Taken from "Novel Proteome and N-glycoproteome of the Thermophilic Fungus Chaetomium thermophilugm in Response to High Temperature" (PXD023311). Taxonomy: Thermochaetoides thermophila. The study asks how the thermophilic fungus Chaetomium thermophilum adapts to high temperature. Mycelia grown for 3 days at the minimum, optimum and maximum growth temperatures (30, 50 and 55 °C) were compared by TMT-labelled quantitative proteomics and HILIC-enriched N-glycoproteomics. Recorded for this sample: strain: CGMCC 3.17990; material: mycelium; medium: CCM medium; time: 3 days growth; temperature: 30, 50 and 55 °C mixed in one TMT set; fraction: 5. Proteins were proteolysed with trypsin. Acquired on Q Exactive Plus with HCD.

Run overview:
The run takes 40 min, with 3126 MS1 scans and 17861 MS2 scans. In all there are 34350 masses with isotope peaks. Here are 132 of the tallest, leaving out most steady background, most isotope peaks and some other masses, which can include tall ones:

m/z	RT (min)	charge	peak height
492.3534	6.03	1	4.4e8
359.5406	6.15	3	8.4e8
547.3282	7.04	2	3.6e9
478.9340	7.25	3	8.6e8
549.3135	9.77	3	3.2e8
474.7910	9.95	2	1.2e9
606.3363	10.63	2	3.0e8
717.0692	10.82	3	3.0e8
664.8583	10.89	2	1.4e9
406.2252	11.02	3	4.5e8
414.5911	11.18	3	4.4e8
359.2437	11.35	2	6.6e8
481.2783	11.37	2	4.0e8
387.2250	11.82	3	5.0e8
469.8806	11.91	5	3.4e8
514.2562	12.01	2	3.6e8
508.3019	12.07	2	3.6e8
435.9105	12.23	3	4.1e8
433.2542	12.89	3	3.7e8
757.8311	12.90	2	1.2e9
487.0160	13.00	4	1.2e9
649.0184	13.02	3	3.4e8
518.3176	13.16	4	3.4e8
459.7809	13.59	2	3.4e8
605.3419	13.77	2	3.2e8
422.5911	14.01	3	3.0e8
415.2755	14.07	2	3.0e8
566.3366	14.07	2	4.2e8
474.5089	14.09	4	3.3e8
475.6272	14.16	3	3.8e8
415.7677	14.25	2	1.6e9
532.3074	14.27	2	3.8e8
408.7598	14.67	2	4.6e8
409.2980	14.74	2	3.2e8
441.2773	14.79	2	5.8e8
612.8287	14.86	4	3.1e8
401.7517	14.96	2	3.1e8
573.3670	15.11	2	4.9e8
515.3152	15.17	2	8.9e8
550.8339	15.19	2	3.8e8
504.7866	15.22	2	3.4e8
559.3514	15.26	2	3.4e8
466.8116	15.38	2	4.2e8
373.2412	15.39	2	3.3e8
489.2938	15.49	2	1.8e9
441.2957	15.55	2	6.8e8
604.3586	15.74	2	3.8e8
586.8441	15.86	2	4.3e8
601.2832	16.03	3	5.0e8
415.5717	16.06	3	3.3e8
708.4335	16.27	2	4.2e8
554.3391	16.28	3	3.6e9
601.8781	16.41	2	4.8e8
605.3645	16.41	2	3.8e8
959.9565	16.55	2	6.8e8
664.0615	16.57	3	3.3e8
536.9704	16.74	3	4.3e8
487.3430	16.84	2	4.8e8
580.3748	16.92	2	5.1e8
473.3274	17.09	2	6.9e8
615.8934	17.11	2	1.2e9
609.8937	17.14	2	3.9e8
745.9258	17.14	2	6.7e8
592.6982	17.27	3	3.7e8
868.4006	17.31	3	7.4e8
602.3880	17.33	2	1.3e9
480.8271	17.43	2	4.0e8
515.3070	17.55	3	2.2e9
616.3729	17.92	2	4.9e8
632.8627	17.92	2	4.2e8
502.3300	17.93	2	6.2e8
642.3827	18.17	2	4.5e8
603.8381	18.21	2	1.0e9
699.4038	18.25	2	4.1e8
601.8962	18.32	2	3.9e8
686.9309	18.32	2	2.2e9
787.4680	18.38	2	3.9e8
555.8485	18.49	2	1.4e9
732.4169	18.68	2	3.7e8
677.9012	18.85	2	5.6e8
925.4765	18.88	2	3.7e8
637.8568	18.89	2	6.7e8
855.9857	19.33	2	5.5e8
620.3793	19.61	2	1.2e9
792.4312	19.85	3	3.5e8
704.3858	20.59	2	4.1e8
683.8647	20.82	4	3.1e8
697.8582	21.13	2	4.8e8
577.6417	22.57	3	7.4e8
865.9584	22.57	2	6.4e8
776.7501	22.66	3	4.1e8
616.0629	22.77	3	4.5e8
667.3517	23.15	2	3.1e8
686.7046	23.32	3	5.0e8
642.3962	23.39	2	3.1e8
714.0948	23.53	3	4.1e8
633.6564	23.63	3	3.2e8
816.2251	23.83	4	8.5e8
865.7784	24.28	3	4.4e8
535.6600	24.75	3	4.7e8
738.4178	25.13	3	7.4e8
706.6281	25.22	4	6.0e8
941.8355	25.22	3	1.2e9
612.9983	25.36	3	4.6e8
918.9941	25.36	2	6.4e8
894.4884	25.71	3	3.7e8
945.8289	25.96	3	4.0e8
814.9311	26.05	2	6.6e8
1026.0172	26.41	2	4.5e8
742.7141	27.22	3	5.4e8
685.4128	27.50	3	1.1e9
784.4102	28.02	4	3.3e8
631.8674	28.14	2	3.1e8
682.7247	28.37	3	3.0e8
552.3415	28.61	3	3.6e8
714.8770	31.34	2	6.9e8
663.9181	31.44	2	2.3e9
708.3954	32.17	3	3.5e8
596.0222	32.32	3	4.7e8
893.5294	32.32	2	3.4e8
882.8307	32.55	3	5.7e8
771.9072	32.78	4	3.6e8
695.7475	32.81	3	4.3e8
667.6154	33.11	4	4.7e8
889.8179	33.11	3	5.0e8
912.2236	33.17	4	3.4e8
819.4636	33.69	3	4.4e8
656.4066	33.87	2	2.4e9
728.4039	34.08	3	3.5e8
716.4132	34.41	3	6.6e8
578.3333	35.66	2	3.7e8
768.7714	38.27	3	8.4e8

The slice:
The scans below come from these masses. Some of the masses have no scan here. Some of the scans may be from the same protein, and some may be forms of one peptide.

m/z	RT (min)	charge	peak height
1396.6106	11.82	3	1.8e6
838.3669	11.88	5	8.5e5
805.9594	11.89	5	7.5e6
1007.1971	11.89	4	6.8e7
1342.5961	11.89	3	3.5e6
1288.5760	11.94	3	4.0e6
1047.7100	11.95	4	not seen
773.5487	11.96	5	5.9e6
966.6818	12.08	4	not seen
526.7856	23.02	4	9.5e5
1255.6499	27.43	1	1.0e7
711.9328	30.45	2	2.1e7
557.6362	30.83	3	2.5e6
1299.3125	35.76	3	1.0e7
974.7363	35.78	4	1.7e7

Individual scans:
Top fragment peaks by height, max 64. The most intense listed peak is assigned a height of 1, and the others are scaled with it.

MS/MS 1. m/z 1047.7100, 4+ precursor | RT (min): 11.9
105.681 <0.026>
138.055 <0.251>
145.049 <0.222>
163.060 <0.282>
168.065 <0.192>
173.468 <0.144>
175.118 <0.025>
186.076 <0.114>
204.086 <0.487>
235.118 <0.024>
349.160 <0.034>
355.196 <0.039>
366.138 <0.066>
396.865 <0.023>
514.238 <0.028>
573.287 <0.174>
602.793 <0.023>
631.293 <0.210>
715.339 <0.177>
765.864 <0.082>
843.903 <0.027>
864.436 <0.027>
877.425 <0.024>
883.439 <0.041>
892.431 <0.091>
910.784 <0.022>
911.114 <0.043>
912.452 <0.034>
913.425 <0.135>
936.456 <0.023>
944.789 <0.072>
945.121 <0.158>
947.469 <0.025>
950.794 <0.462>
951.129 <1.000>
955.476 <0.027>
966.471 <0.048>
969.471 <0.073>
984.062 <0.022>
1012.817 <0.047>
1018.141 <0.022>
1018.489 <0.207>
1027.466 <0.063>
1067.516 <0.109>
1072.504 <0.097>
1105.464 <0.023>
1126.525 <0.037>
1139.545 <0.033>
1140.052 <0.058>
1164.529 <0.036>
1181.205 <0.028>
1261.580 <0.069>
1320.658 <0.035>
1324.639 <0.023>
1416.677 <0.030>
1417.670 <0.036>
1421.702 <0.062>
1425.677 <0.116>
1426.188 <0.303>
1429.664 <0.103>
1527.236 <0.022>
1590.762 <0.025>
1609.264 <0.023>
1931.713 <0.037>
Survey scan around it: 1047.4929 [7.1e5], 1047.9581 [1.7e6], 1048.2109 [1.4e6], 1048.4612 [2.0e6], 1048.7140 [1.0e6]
Peak identities:
175.118,y1
573.287,y4
913.425,y7
1027.466,y8
514.238,y8^2
1164.529,y9
1261.580,y10
631.293,y10^2
1429.664,y12
715.339,y12^2
765.864,y13^2
843.903,y15^2
892.431,y16^2
864.436,b6
138.055,ox HexNAc fragment
168.065,ox HexNAc-2H2O
186.076,ox HexNAc-H2O
204.086,ox HexNAc
366.138,ox HexHexNAc
950.794,Y1^3
1018.489,Y2^3
1072.504,Y3^3
1126.525,Y4^3
1425.677,Y1^2
1527.236,Y2^2
235.118,internal PH
349.160,internal PHN
355.196,internal TPGV
951.129,Y1^3 iso1
1426.188,Y1^2 iso1
Top candidate: [TMT6plex]-GN[Glycan:HexNAc2Hex7]FTNTPGVTPAPHNPQDHFNR (strong, 90%)
From: Uncharacterized protein (CTHT_0064040, G0SEK2, Chaetomium thermophilum)

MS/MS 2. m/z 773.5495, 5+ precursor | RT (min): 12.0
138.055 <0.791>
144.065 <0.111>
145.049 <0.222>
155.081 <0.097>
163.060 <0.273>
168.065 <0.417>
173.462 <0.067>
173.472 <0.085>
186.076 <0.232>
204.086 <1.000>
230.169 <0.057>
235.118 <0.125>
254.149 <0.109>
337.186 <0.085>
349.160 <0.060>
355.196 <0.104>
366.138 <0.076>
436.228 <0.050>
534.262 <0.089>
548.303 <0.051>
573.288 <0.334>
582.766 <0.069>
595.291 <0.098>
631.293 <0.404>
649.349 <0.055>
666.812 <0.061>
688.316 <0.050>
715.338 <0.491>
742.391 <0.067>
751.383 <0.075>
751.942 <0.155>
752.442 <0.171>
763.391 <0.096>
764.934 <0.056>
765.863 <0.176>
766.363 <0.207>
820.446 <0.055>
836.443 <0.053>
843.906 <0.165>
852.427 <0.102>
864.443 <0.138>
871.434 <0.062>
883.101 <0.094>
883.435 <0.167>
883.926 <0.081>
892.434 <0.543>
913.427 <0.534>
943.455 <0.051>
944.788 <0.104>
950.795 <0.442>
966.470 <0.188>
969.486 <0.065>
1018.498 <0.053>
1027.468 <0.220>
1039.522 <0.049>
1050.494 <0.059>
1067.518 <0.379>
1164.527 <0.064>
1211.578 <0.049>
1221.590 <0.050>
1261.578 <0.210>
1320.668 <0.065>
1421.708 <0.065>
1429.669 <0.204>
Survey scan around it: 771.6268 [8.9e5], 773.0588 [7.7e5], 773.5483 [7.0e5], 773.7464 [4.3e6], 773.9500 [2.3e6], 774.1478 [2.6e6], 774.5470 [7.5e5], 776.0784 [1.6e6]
Peak identities:
436.228,y3
573.288,y4
688.316,y5
913.427,y7
1027.468,y8
1164.527,y9
582.766,y9^2
1261.578,y10
631.293,y10^2
666.812,y11^2
1429.669,y12
715.338,y12^2
765.863,y13^2
843.906,y15^2
892.434,y16^2
595.291,y16^3
1050.494,y19^2
548.303,b3
649.349,b4
763.391,b5
864.443,b6
883.435,y16-H2O^2
883.926,y16-NH3^2
836.443,a6
138.055,ox HexNAc fragment
144.065,ox HexNAc fragment
168.065,ox HexNAc-2H2O
186.076,ox HexNAc-H2O
204.086,ox HexNAc
366.138,ox HexHexNAc
883.101,Y0^3
950.795,Y1^3
155.081,internal PG
235.118,internal PH
254.149,internal PGV
349.160,internal PHN
355.196,internal TPGV
230.169,whole tag
766.363,y13^2 iso1
Top candidate: [TMT6plex]-GN[Glycan:HexNAc2Hex5]FTNTPGVTPAPHNPQDHFNR (strong, 90%)
From: Uncharacterized protein (CTHT_0064040, G0SEK2, Chaetomium thermophilum)

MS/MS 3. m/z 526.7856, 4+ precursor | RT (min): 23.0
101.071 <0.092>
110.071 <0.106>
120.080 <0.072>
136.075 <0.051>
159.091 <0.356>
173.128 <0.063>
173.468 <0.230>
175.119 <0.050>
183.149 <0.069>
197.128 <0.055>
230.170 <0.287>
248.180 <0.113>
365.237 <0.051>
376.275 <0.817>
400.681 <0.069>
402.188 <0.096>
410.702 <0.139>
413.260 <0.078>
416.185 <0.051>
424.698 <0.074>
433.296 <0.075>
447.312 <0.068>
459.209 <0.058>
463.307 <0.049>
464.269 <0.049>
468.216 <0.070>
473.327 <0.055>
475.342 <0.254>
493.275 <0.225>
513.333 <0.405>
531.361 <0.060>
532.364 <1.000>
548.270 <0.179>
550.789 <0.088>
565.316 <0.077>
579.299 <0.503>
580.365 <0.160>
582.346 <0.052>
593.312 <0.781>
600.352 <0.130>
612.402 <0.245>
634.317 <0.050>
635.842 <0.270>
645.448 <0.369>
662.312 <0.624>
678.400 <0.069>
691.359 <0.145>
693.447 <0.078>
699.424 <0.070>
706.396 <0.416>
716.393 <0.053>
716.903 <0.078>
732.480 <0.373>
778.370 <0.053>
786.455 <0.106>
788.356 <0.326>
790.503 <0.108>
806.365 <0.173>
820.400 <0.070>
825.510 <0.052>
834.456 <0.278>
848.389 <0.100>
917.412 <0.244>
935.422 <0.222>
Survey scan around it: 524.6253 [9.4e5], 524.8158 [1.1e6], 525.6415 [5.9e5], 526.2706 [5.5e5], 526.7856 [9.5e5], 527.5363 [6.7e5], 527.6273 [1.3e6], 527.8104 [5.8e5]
Peak identities:
376.275,y1
513.333,y2
612.402,y3
825.510,y6
413.260,y6^2
493.275,y7^2
550.789,y8^2
579.299,y9^2
635.842,y10^2
464.269,b2
593.312,b3
706.396,b4
834.456,b5
691.359,y11-NH3^2
565.316,a3
678.400,a4
101.071,imm(Q)
110.071,imm(H)
120.080,imm(F)
230.170,whole tag
Top candidate: [TMT6plex]-FSEIQLGDC[Carbamidomethyl]GGVVHK[TMT6plex] (very strong, 99%)
From: non-specific serine/threonine protein kinase (CTHT_0070000, G0SHH1, Chaetomium thermophilum)
Another precursor seems to contribute: [TMT6plex]-SAC[Carbamidomethyl]NWSLGVK[TMT6plex] [z=3] - y2 475.342, y3 532.364, b3 548.270, y4 645.448, b4 662.312, y5 732.480, b5 848.389, b6 935.422

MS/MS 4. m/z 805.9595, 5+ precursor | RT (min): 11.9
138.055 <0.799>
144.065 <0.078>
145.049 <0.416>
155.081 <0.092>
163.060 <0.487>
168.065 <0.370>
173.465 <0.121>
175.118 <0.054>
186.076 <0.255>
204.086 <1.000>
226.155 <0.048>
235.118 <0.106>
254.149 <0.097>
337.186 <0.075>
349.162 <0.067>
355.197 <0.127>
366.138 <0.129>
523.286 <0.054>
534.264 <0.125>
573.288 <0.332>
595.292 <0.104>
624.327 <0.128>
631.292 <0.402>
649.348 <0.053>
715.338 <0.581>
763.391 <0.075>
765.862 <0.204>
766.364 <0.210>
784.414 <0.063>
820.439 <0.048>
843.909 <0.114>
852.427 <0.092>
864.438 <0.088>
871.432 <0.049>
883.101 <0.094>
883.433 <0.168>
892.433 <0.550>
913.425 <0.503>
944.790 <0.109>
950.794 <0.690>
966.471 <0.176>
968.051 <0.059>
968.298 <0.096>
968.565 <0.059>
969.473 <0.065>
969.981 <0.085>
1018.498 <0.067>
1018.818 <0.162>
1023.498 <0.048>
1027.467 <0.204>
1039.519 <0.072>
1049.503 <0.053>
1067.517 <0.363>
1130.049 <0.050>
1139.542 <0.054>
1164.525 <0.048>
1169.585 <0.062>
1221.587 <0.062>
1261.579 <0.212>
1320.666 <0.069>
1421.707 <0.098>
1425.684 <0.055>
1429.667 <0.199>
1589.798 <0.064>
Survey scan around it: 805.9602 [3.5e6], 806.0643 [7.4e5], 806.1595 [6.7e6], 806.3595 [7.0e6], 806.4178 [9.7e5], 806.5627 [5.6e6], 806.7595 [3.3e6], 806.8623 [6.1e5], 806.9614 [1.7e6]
Peak identities:
175.118,y1
573.288,y4
913.425,y7
1027.467,y8
1164.525,y9
1261.579,y10
631.292,y10^2
1429.667,y12
715.338,y12^2
765.862,y13^2
843.909,y15^2
892.433,y16^2
595.292,y16^3
649.348,b4
763.391,b5
864.438,b6
883.433,y16-H2O^2
138.055,ox HexNAc fragment
144.065,ox HexNAc fragment
168.065,ox HexNAc-2H2O
186.076,ox HexNAc-H2O
204.086,ox HexNAc
366.138,ox HexHexNAc
883.101,Y0^3
950.794,Y1^3
1425.684,Y1^2
155.081,internal PG
235.118,internal PH
254.149,internal PGV
349.162,internal PHN
355.197,internal TPGV
523.286,internal PGVTPA
766.364,y13^2 iso1
Top candidate: [TMT6plex]-GN[Glycan:HexNAc2Hex6]FTNTPGVTPAPHNPQDHFNR (strong, 90%)
From: Uncharacterized protein (CTHT_0064040, G0SEK2, Chaetomium thermophilum)

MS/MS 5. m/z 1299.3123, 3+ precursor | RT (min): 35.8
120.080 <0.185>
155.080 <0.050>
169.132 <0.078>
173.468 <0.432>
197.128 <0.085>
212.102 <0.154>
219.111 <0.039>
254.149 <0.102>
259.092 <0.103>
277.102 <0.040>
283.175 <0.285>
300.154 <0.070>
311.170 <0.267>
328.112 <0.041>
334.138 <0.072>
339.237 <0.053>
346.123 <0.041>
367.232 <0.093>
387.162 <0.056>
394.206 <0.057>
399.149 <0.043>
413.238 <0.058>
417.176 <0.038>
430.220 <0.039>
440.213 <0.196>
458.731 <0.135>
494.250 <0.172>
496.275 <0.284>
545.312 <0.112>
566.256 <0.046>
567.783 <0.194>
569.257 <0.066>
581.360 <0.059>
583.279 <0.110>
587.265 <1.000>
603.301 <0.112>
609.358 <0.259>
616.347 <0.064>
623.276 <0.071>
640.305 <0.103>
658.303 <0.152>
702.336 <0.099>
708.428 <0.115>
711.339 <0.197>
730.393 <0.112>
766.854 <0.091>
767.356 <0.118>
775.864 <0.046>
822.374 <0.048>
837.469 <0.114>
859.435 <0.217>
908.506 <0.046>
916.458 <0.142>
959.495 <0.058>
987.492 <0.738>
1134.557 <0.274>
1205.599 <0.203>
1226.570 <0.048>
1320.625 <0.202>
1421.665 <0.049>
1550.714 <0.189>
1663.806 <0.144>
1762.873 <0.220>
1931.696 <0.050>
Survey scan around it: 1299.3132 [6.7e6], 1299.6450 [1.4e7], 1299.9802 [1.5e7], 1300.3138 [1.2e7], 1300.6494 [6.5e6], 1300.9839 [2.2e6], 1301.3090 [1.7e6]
Peak identities:
277.102,y2
587.265,y6
658.303,y7
1226.570,y13
545.312,b3
616.347,b4
730.393,b5
859.435,b6
916.458,b7
987.492,b8
1134.557,b9
1205.599,b10
1320.625,b11
1421.665,b12
1550.714,b13
1663.806,b14
1762.873,b15
259.092,y2-H2O
569.257,y6-H2O
959.495,a8
155.080,internal GP
169.132,internal VP-CO
197.128,internal VP
212.102,internal PGG
219.111,internal AF
254.149,internal PVG
300.154,internal GLE
311.170,internal PVN
328.112,internal DTE-H2O
334.138,internal FAD
346.123,internal DTE
367.232,internal PVGL
387.162,internal NSNA
413.238,internal GLEL
440.213,internal PGGVE
496.275,internal PVGLE
583.279,internal PVNSNA
609.358,internal PVGLEL
120.080,imm(F)
Top candidate: [TMT6plex]-LSDANEGAFADTEIVPVGLELVEAGPVNSNAPGGVEE (strong, 90%)
From: Uncharacterized protein (CTHT_0064040, G0SEK2, Chaetomium thermophilum)

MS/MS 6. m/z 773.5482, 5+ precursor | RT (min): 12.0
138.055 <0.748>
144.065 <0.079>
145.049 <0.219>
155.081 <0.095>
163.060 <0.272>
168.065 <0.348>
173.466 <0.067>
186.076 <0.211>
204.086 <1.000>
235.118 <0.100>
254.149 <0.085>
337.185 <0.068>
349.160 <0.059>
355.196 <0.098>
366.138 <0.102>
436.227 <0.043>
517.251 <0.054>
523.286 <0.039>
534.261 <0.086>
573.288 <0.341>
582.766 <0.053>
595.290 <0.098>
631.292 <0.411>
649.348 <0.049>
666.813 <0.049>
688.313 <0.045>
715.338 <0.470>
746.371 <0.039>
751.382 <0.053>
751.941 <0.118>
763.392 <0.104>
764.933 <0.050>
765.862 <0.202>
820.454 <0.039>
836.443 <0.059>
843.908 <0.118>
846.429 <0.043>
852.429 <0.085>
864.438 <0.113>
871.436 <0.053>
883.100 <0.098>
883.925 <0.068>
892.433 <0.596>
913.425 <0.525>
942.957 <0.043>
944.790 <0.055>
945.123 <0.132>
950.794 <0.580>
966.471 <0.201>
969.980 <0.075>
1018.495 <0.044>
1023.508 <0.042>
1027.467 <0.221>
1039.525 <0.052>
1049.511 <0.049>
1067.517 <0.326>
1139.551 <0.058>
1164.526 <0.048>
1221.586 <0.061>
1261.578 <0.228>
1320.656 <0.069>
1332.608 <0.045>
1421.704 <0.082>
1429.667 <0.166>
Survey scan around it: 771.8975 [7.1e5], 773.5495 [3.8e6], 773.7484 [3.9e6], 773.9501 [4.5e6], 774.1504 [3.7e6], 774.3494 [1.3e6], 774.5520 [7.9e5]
Peak identities:
436.227,y3
573.288,y4
688.313,y5
913.425,y7
1027.467,y8
1164.526,y9
582.766,y9^2
1261.578,y10
631.292,y10^2
1332.608,y11
666.813,y11^2
1429.667,y12
715.338,y12^2
765.862,y13^2
843.908,y15^2
892.433,y16^2
595.290,y16^3
942.957,y17^2
649.348,b4
763.392,b5
864.438,b6
883.925,y16-NH3^2
746.371,b5-NH3
846.429,b6-H2O
836.443,a6
138.055,ox HexNAc fragment
144.065,ox HexNAc fragment
168.065,ox HexNAc-2H2O
186.076,ox HexNAc-H2O
204.086,ox HexNAc
366.138,ox HexHexNAc
883.100,Y0^3
950.794,Y1^3
1018.495,Y2^3
155.081,internal PG
235.118,internal PH
254.149,internal PGV
349.160,internal PHN
355.196,internal TPGV
517.251,internal PAPHN
523.286,internal PGVTPA
Top candidate: [TMT6plex]-GN[Glycan:HexNAc2Hex5]FTNTPGVTPAPHNPQDHFNR (strong, 90%)
From: Uncharacterized protein (CTHT_0064040, G0SEK2, Chaetomium thermophilum)

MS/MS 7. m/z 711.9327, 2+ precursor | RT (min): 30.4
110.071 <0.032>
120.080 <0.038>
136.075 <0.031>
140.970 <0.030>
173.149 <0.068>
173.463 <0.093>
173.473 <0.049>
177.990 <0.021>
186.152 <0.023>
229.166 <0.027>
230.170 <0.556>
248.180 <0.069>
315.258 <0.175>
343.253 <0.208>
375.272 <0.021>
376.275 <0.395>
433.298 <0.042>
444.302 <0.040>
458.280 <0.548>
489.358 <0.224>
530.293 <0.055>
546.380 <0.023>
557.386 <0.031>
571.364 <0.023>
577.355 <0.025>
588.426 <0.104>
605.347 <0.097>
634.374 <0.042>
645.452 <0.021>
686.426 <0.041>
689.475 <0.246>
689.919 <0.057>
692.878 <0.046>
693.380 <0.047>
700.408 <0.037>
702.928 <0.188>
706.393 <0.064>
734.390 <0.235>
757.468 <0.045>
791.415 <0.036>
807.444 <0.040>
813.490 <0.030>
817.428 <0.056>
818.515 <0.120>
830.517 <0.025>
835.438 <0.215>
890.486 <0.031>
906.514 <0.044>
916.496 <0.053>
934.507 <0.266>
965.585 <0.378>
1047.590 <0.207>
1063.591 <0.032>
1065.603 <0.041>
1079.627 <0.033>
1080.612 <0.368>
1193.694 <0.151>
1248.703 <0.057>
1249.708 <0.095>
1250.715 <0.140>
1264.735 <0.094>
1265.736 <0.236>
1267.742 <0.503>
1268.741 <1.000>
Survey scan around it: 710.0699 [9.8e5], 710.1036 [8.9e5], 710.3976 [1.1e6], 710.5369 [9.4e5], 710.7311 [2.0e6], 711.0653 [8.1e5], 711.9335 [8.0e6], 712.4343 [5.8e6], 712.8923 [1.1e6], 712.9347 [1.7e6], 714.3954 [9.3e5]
Peak identities:
376.275,y1
489.358,y2
588.426,y3
689.475,y4
818.515,y5
965.585,y6
1080.612,y7
343.253,b1
458.280,b2
605.347,b3
734.390,b4
835.438,b5
934.507,b6
1047.590,b7
1063.591,y7-NH3
817.428,b5-H2O
916.496,b6-H2O
315.258,a1
577.355,a3
706.393,a4
807.444,a5
906.514,a6
702.928,precursor-H2O^2
120.080,imm(F)
230.170,whole tag
Top candidate: [TMT6plex]-IDFETVLK[TMT6plex] (very strong, 99%)
From: Carbonic anhydrase (CTHT_0017790, G0S2M7, Chaetomium thermophilum)

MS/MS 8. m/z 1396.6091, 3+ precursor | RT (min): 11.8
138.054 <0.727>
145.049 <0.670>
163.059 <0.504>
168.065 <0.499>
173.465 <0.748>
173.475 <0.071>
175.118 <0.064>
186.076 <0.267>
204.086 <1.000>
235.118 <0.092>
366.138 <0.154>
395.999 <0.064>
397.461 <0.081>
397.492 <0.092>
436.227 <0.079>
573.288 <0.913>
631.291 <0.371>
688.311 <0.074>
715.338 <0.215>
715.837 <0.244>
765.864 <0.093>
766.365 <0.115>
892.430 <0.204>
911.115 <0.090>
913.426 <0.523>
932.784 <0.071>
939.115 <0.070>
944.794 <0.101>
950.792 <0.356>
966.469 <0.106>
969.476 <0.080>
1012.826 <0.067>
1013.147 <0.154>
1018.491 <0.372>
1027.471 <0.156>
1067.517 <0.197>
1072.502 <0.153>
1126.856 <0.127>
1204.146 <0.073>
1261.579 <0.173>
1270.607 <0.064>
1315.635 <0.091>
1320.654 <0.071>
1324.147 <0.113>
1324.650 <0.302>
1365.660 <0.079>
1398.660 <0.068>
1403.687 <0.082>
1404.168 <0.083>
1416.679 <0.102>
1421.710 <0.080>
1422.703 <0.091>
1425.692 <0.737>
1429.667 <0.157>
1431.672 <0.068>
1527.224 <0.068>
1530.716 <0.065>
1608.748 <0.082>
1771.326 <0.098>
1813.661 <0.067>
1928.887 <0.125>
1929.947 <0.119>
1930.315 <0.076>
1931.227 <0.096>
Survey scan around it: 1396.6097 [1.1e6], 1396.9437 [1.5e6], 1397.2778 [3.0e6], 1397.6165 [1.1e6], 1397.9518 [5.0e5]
Peak identities:
175.118,y1
436.227,y3
573.288,y4
688.311,y5
913.426,y7
1027.471,y8
1261.579,y10
631.291,y10^2
1429.667,y12
715.338,y12^2
1530.716,y13
765.864,y13^2
892.430,y16^2
138.054,ox HexNAc fragment
168.065,ox HexNAc-2H2O
186.076,ox HexNAc-H2O
204.086,ox HexNAc
366.138,ox HexHexNAc
950.792,Y1^3
1018.491,Y2^3
1072.502,Y3^3
1324.147,Y0^2
1425.692,Y1^2
1527.224,Y2^2
235.118,internal PH
715.837,y12^2 iso1
766.365,y13^2 iso1
1324.650,Y0^2 iso1
Top candidate: [TMT6plex]-GN[Glycan:HexNAc2Hex7]FTNTPGVTPAPHNPQDHFNR (strong, 90%)
From: Uncharacterized protein (CTHT_0064040, G0SEK2, Chaetomium thermophilum)

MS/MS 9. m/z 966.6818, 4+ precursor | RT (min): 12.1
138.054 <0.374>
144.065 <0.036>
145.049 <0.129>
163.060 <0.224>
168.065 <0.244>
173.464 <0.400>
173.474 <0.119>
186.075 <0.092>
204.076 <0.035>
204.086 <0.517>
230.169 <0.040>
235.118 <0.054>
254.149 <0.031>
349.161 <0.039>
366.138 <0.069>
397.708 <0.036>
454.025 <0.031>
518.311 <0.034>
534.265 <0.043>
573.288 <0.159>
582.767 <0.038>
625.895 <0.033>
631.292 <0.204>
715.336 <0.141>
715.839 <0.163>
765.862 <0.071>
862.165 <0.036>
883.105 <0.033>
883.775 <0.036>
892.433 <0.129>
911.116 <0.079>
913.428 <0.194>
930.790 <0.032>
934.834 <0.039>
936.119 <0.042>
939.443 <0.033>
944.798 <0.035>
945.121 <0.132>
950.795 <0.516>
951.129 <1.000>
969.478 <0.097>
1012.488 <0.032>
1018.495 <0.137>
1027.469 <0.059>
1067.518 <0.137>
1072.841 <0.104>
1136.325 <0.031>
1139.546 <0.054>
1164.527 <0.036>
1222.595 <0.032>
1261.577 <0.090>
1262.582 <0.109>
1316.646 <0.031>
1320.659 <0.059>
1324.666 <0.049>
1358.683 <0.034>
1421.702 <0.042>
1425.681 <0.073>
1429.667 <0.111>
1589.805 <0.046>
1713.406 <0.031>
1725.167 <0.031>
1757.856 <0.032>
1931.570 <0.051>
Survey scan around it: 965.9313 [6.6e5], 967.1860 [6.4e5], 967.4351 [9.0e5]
Peak identities:
573.288,y4
913.428,y7
1027.469,y8
1164.527,y9
582.767,y9^2
1261.577,y10
631.292,y10^2
1429.667,y12
715.336,y12^2
765.862,y13^2
892.433,y16^2
138.054,ox HexNAc fragment
144.065,ox HexNAc fragment
168.065,ox HexNAc-2H2O
186.075,ox HexNAc-H2O
204.086,ox HexNAc
366.138,ox HexHexNAc
883.105,Y0^3
950.795,Y1^3
1018.495,Y2^3
1425.681,Y1^2
235.118,internal PH
254.149,internal PGV
349.161,internal PHN
230.169,whole tag
715.839,y12^2 iso1
951.129,Y1^3 iso1
1262.582,y10 iso1
Top candidate: [TMT6plex]-GN[Glycan:HexNAc2Hex5]FTNTPGVTPAPHNPQDHFNR (strong, 90%)
From: Uncharacterized protein (CTHT_0064040, G0SEK2, Chaetomium thermophilum)

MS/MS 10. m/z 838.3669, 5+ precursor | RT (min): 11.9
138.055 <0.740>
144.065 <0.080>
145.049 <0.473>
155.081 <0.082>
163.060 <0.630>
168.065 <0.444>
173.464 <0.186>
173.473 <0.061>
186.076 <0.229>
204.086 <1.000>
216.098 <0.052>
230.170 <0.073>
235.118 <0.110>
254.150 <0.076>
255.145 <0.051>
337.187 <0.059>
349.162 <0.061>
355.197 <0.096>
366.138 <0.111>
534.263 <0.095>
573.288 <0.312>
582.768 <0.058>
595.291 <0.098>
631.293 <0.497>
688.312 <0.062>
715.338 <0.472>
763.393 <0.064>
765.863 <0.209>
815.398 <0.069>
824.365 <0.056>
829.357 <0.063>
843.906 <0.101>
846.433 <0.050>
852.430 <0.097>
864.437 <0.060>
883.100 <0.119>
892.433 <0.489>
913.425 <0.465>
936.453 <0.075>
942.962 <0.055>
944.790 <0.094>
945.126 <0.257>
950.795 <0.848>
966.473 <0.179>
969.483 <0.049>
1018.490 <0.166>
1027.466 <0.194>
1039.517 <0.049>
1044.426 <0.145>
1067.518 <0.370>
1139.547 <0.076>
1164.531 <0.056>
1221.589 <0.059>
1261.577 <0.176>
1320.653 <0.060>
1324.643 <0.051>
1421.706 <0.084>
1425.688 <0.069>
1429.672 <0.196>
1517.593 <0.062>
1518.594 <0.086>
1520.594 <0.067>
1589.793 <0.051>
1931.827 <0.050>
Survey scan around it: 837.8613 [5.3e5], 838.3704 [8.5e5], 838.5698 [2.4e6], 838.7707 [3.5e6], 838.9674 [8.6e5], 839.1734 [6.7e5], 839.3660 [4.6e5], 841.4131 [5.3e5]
Peak identities:
573.288,y4
688.312,y5
913.425,y7
1027.466,y8
1164.531,y9
582.768,y9^2
1261.577,y10
631.293,y10^2
1429.672,y12
715.338,y12^2
765.863,y13^2
815.398,y14^2
843.906,y15^2
892.433,y16^2
595.291,y16^3
942.962,y17^2
763.393,b5
864.437,b6
846.433,b6-H2O
138.055,ox HexNAc fragment
144.065,ox HexNAc fragment
168.065,ox HexNAc-2H2O
186.076,ox HexNAc-H2O
204.086,ox HexNAc
366.138,ox HexHexNAc
883.100,Y0^3
950.795,Y1^3
1018.490,Y2^3
1425.688,Y1^2
155.081,internal PG
216.098,internal TN
235.118,internal PH
254.150,internal PGV
349.162,internal PHN
355.197,internal TPGV
230.170,whole tag
Top candidate: [TMT6plex]-GN[Glycan:HexNAc2Hex7]FTNTPGVTPAPHNPQDHFNR (strong, 90%)
From: Uncharacterized protein (CTHT_0064040, G0SEK2, Chaetomium thermophilum)

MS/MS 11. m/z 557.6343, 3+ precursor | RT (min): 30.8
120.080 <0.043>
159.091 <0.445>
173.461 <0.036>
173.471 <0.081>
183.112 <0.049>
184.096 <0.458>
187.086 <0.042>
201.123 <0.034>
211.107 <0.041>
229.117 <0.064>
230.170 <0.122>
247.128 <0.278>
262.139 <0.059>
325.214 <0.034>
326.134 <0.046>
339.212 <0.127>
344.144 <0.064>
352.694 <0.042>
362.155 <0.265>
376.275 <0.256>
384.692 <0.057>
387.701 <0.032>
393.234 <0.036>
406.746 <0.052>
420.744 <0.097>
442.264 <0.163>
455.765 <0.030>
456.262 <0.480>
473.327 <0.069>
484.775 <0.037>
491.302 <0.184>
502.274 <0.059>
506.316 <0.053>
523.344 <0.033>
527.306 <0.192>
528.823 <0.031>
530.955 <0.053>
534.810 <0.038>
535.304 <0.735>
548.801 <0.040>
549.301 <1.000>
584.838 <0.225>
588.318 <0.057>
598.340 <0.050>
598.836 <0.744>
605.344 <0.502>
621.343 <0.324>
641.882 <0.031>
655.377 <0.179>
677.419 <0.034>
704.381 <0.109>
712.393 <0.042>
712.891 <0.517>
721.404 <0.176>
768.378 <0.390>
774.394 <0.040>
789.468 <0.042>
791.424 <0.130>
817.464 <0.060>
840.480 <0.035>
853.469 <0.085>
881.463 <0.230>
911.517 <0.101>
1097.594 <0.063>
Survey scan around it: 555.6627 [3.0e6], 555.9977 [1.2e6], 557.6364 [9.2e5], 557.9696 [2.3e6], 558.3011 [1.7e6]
Peak identities: no ion series assigned
Top candidate: no reliable match

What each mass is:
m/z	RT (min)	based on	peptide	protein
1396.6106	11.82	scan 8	[TMT6plex]-GN[Glycan:HexNAc2Hex7]FTNTPGVTPAPHNPQDHFNR	Uncharacterized protein (G0SEK2)
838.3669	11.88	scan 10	[TMT6plex]-GN[Glycan:HexNAc2Hex7]FTNTPGVTPAPHNPQDHFNR	Uncharacterized protein (G0SEK2)
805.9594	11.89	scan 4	[TMT6plex]-GN[Glycan:HexNAc2Hex6]FTNTPGVTPAPHNPQDHFNR	Uncharacterized protein (G0SEK2)
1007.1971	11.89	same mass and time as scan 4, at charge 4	[TMT6plex]-GN[Glycan:HexNAc2Hex6]FTNTPGVTPAPHNPQDHFNR	Uncharacterized protein (G0SEK2)
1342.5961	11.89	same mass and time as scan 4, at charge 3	[TMT6plex]-GN[Glycan:HexNAc2Hex6]FTNTPGVTPAPHNPQDHFNR	Uncharacterized protein (G0SEK2)
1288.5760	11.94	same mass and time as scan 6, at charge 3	[TMT6plex]-GN[Glycan:HexNAc2Hex5]FTNTPGVTPAPHNPQDHFNR	Uncharacterized protein (G0SEK2)
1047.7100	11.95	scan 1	[TMT6plex]-GN[Glycan:HexNAc2Hex7]FTNTPGVTPAPHNPQDHFNR	Uncharacterized protein (G0SEK2)
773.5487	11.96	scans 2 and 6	[TMT6plex]-GN[Glycan:HexNAc2Hex5]FTNTPGVTPAPHNPQDHFNR	Uncharacterized protein (G0SEK2)
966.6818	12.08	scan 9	[TMT6plex]-GN[Glycan:HexNAc2Hex5]FTNTPGVTPAPHNPQDHFNR	Uncharacterized protein (G0SEK2)
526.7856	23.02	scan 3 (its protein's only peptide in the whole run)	[TMT6plex]-FSEIQLGDC[Carbamidomethyl]GGVVHK[TMT6plex]	non-specific serine/threonine protein kinase (G0SHH1) (rests on one peptide)
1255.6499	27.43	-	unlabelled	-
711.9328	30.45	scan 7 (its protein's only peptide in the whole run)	[TMT6plex]-IDFETVLK[TMT6plex]	Carbonic anhydrase (G0S2M7) (rests on one peptide)
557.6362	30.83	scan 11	unlabelled	-
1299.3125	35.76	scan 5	[TMT6plex]-LSDANEGAFADTEIVPVGLELVEAGPVNSNAPGGVEE	Uncharacterized protein (G0SEK2)
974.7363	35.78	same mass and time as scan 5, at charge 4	[TMT6plex]-LSDANEGAFADTEIVPVGLELVEAGPVNSNAPGGVEE	Uncharacterized protein (G0SEK2)

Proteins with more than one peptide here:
- Scans 1, 2, 4, 5, 6, 8, 9 and 10: 2 peptides of Uncharacterized protein (CTHT_0064040, G0SEK2, Chaetomium thermophilum). These scans cover residues 54-75 and 187-223 of its 223 residues.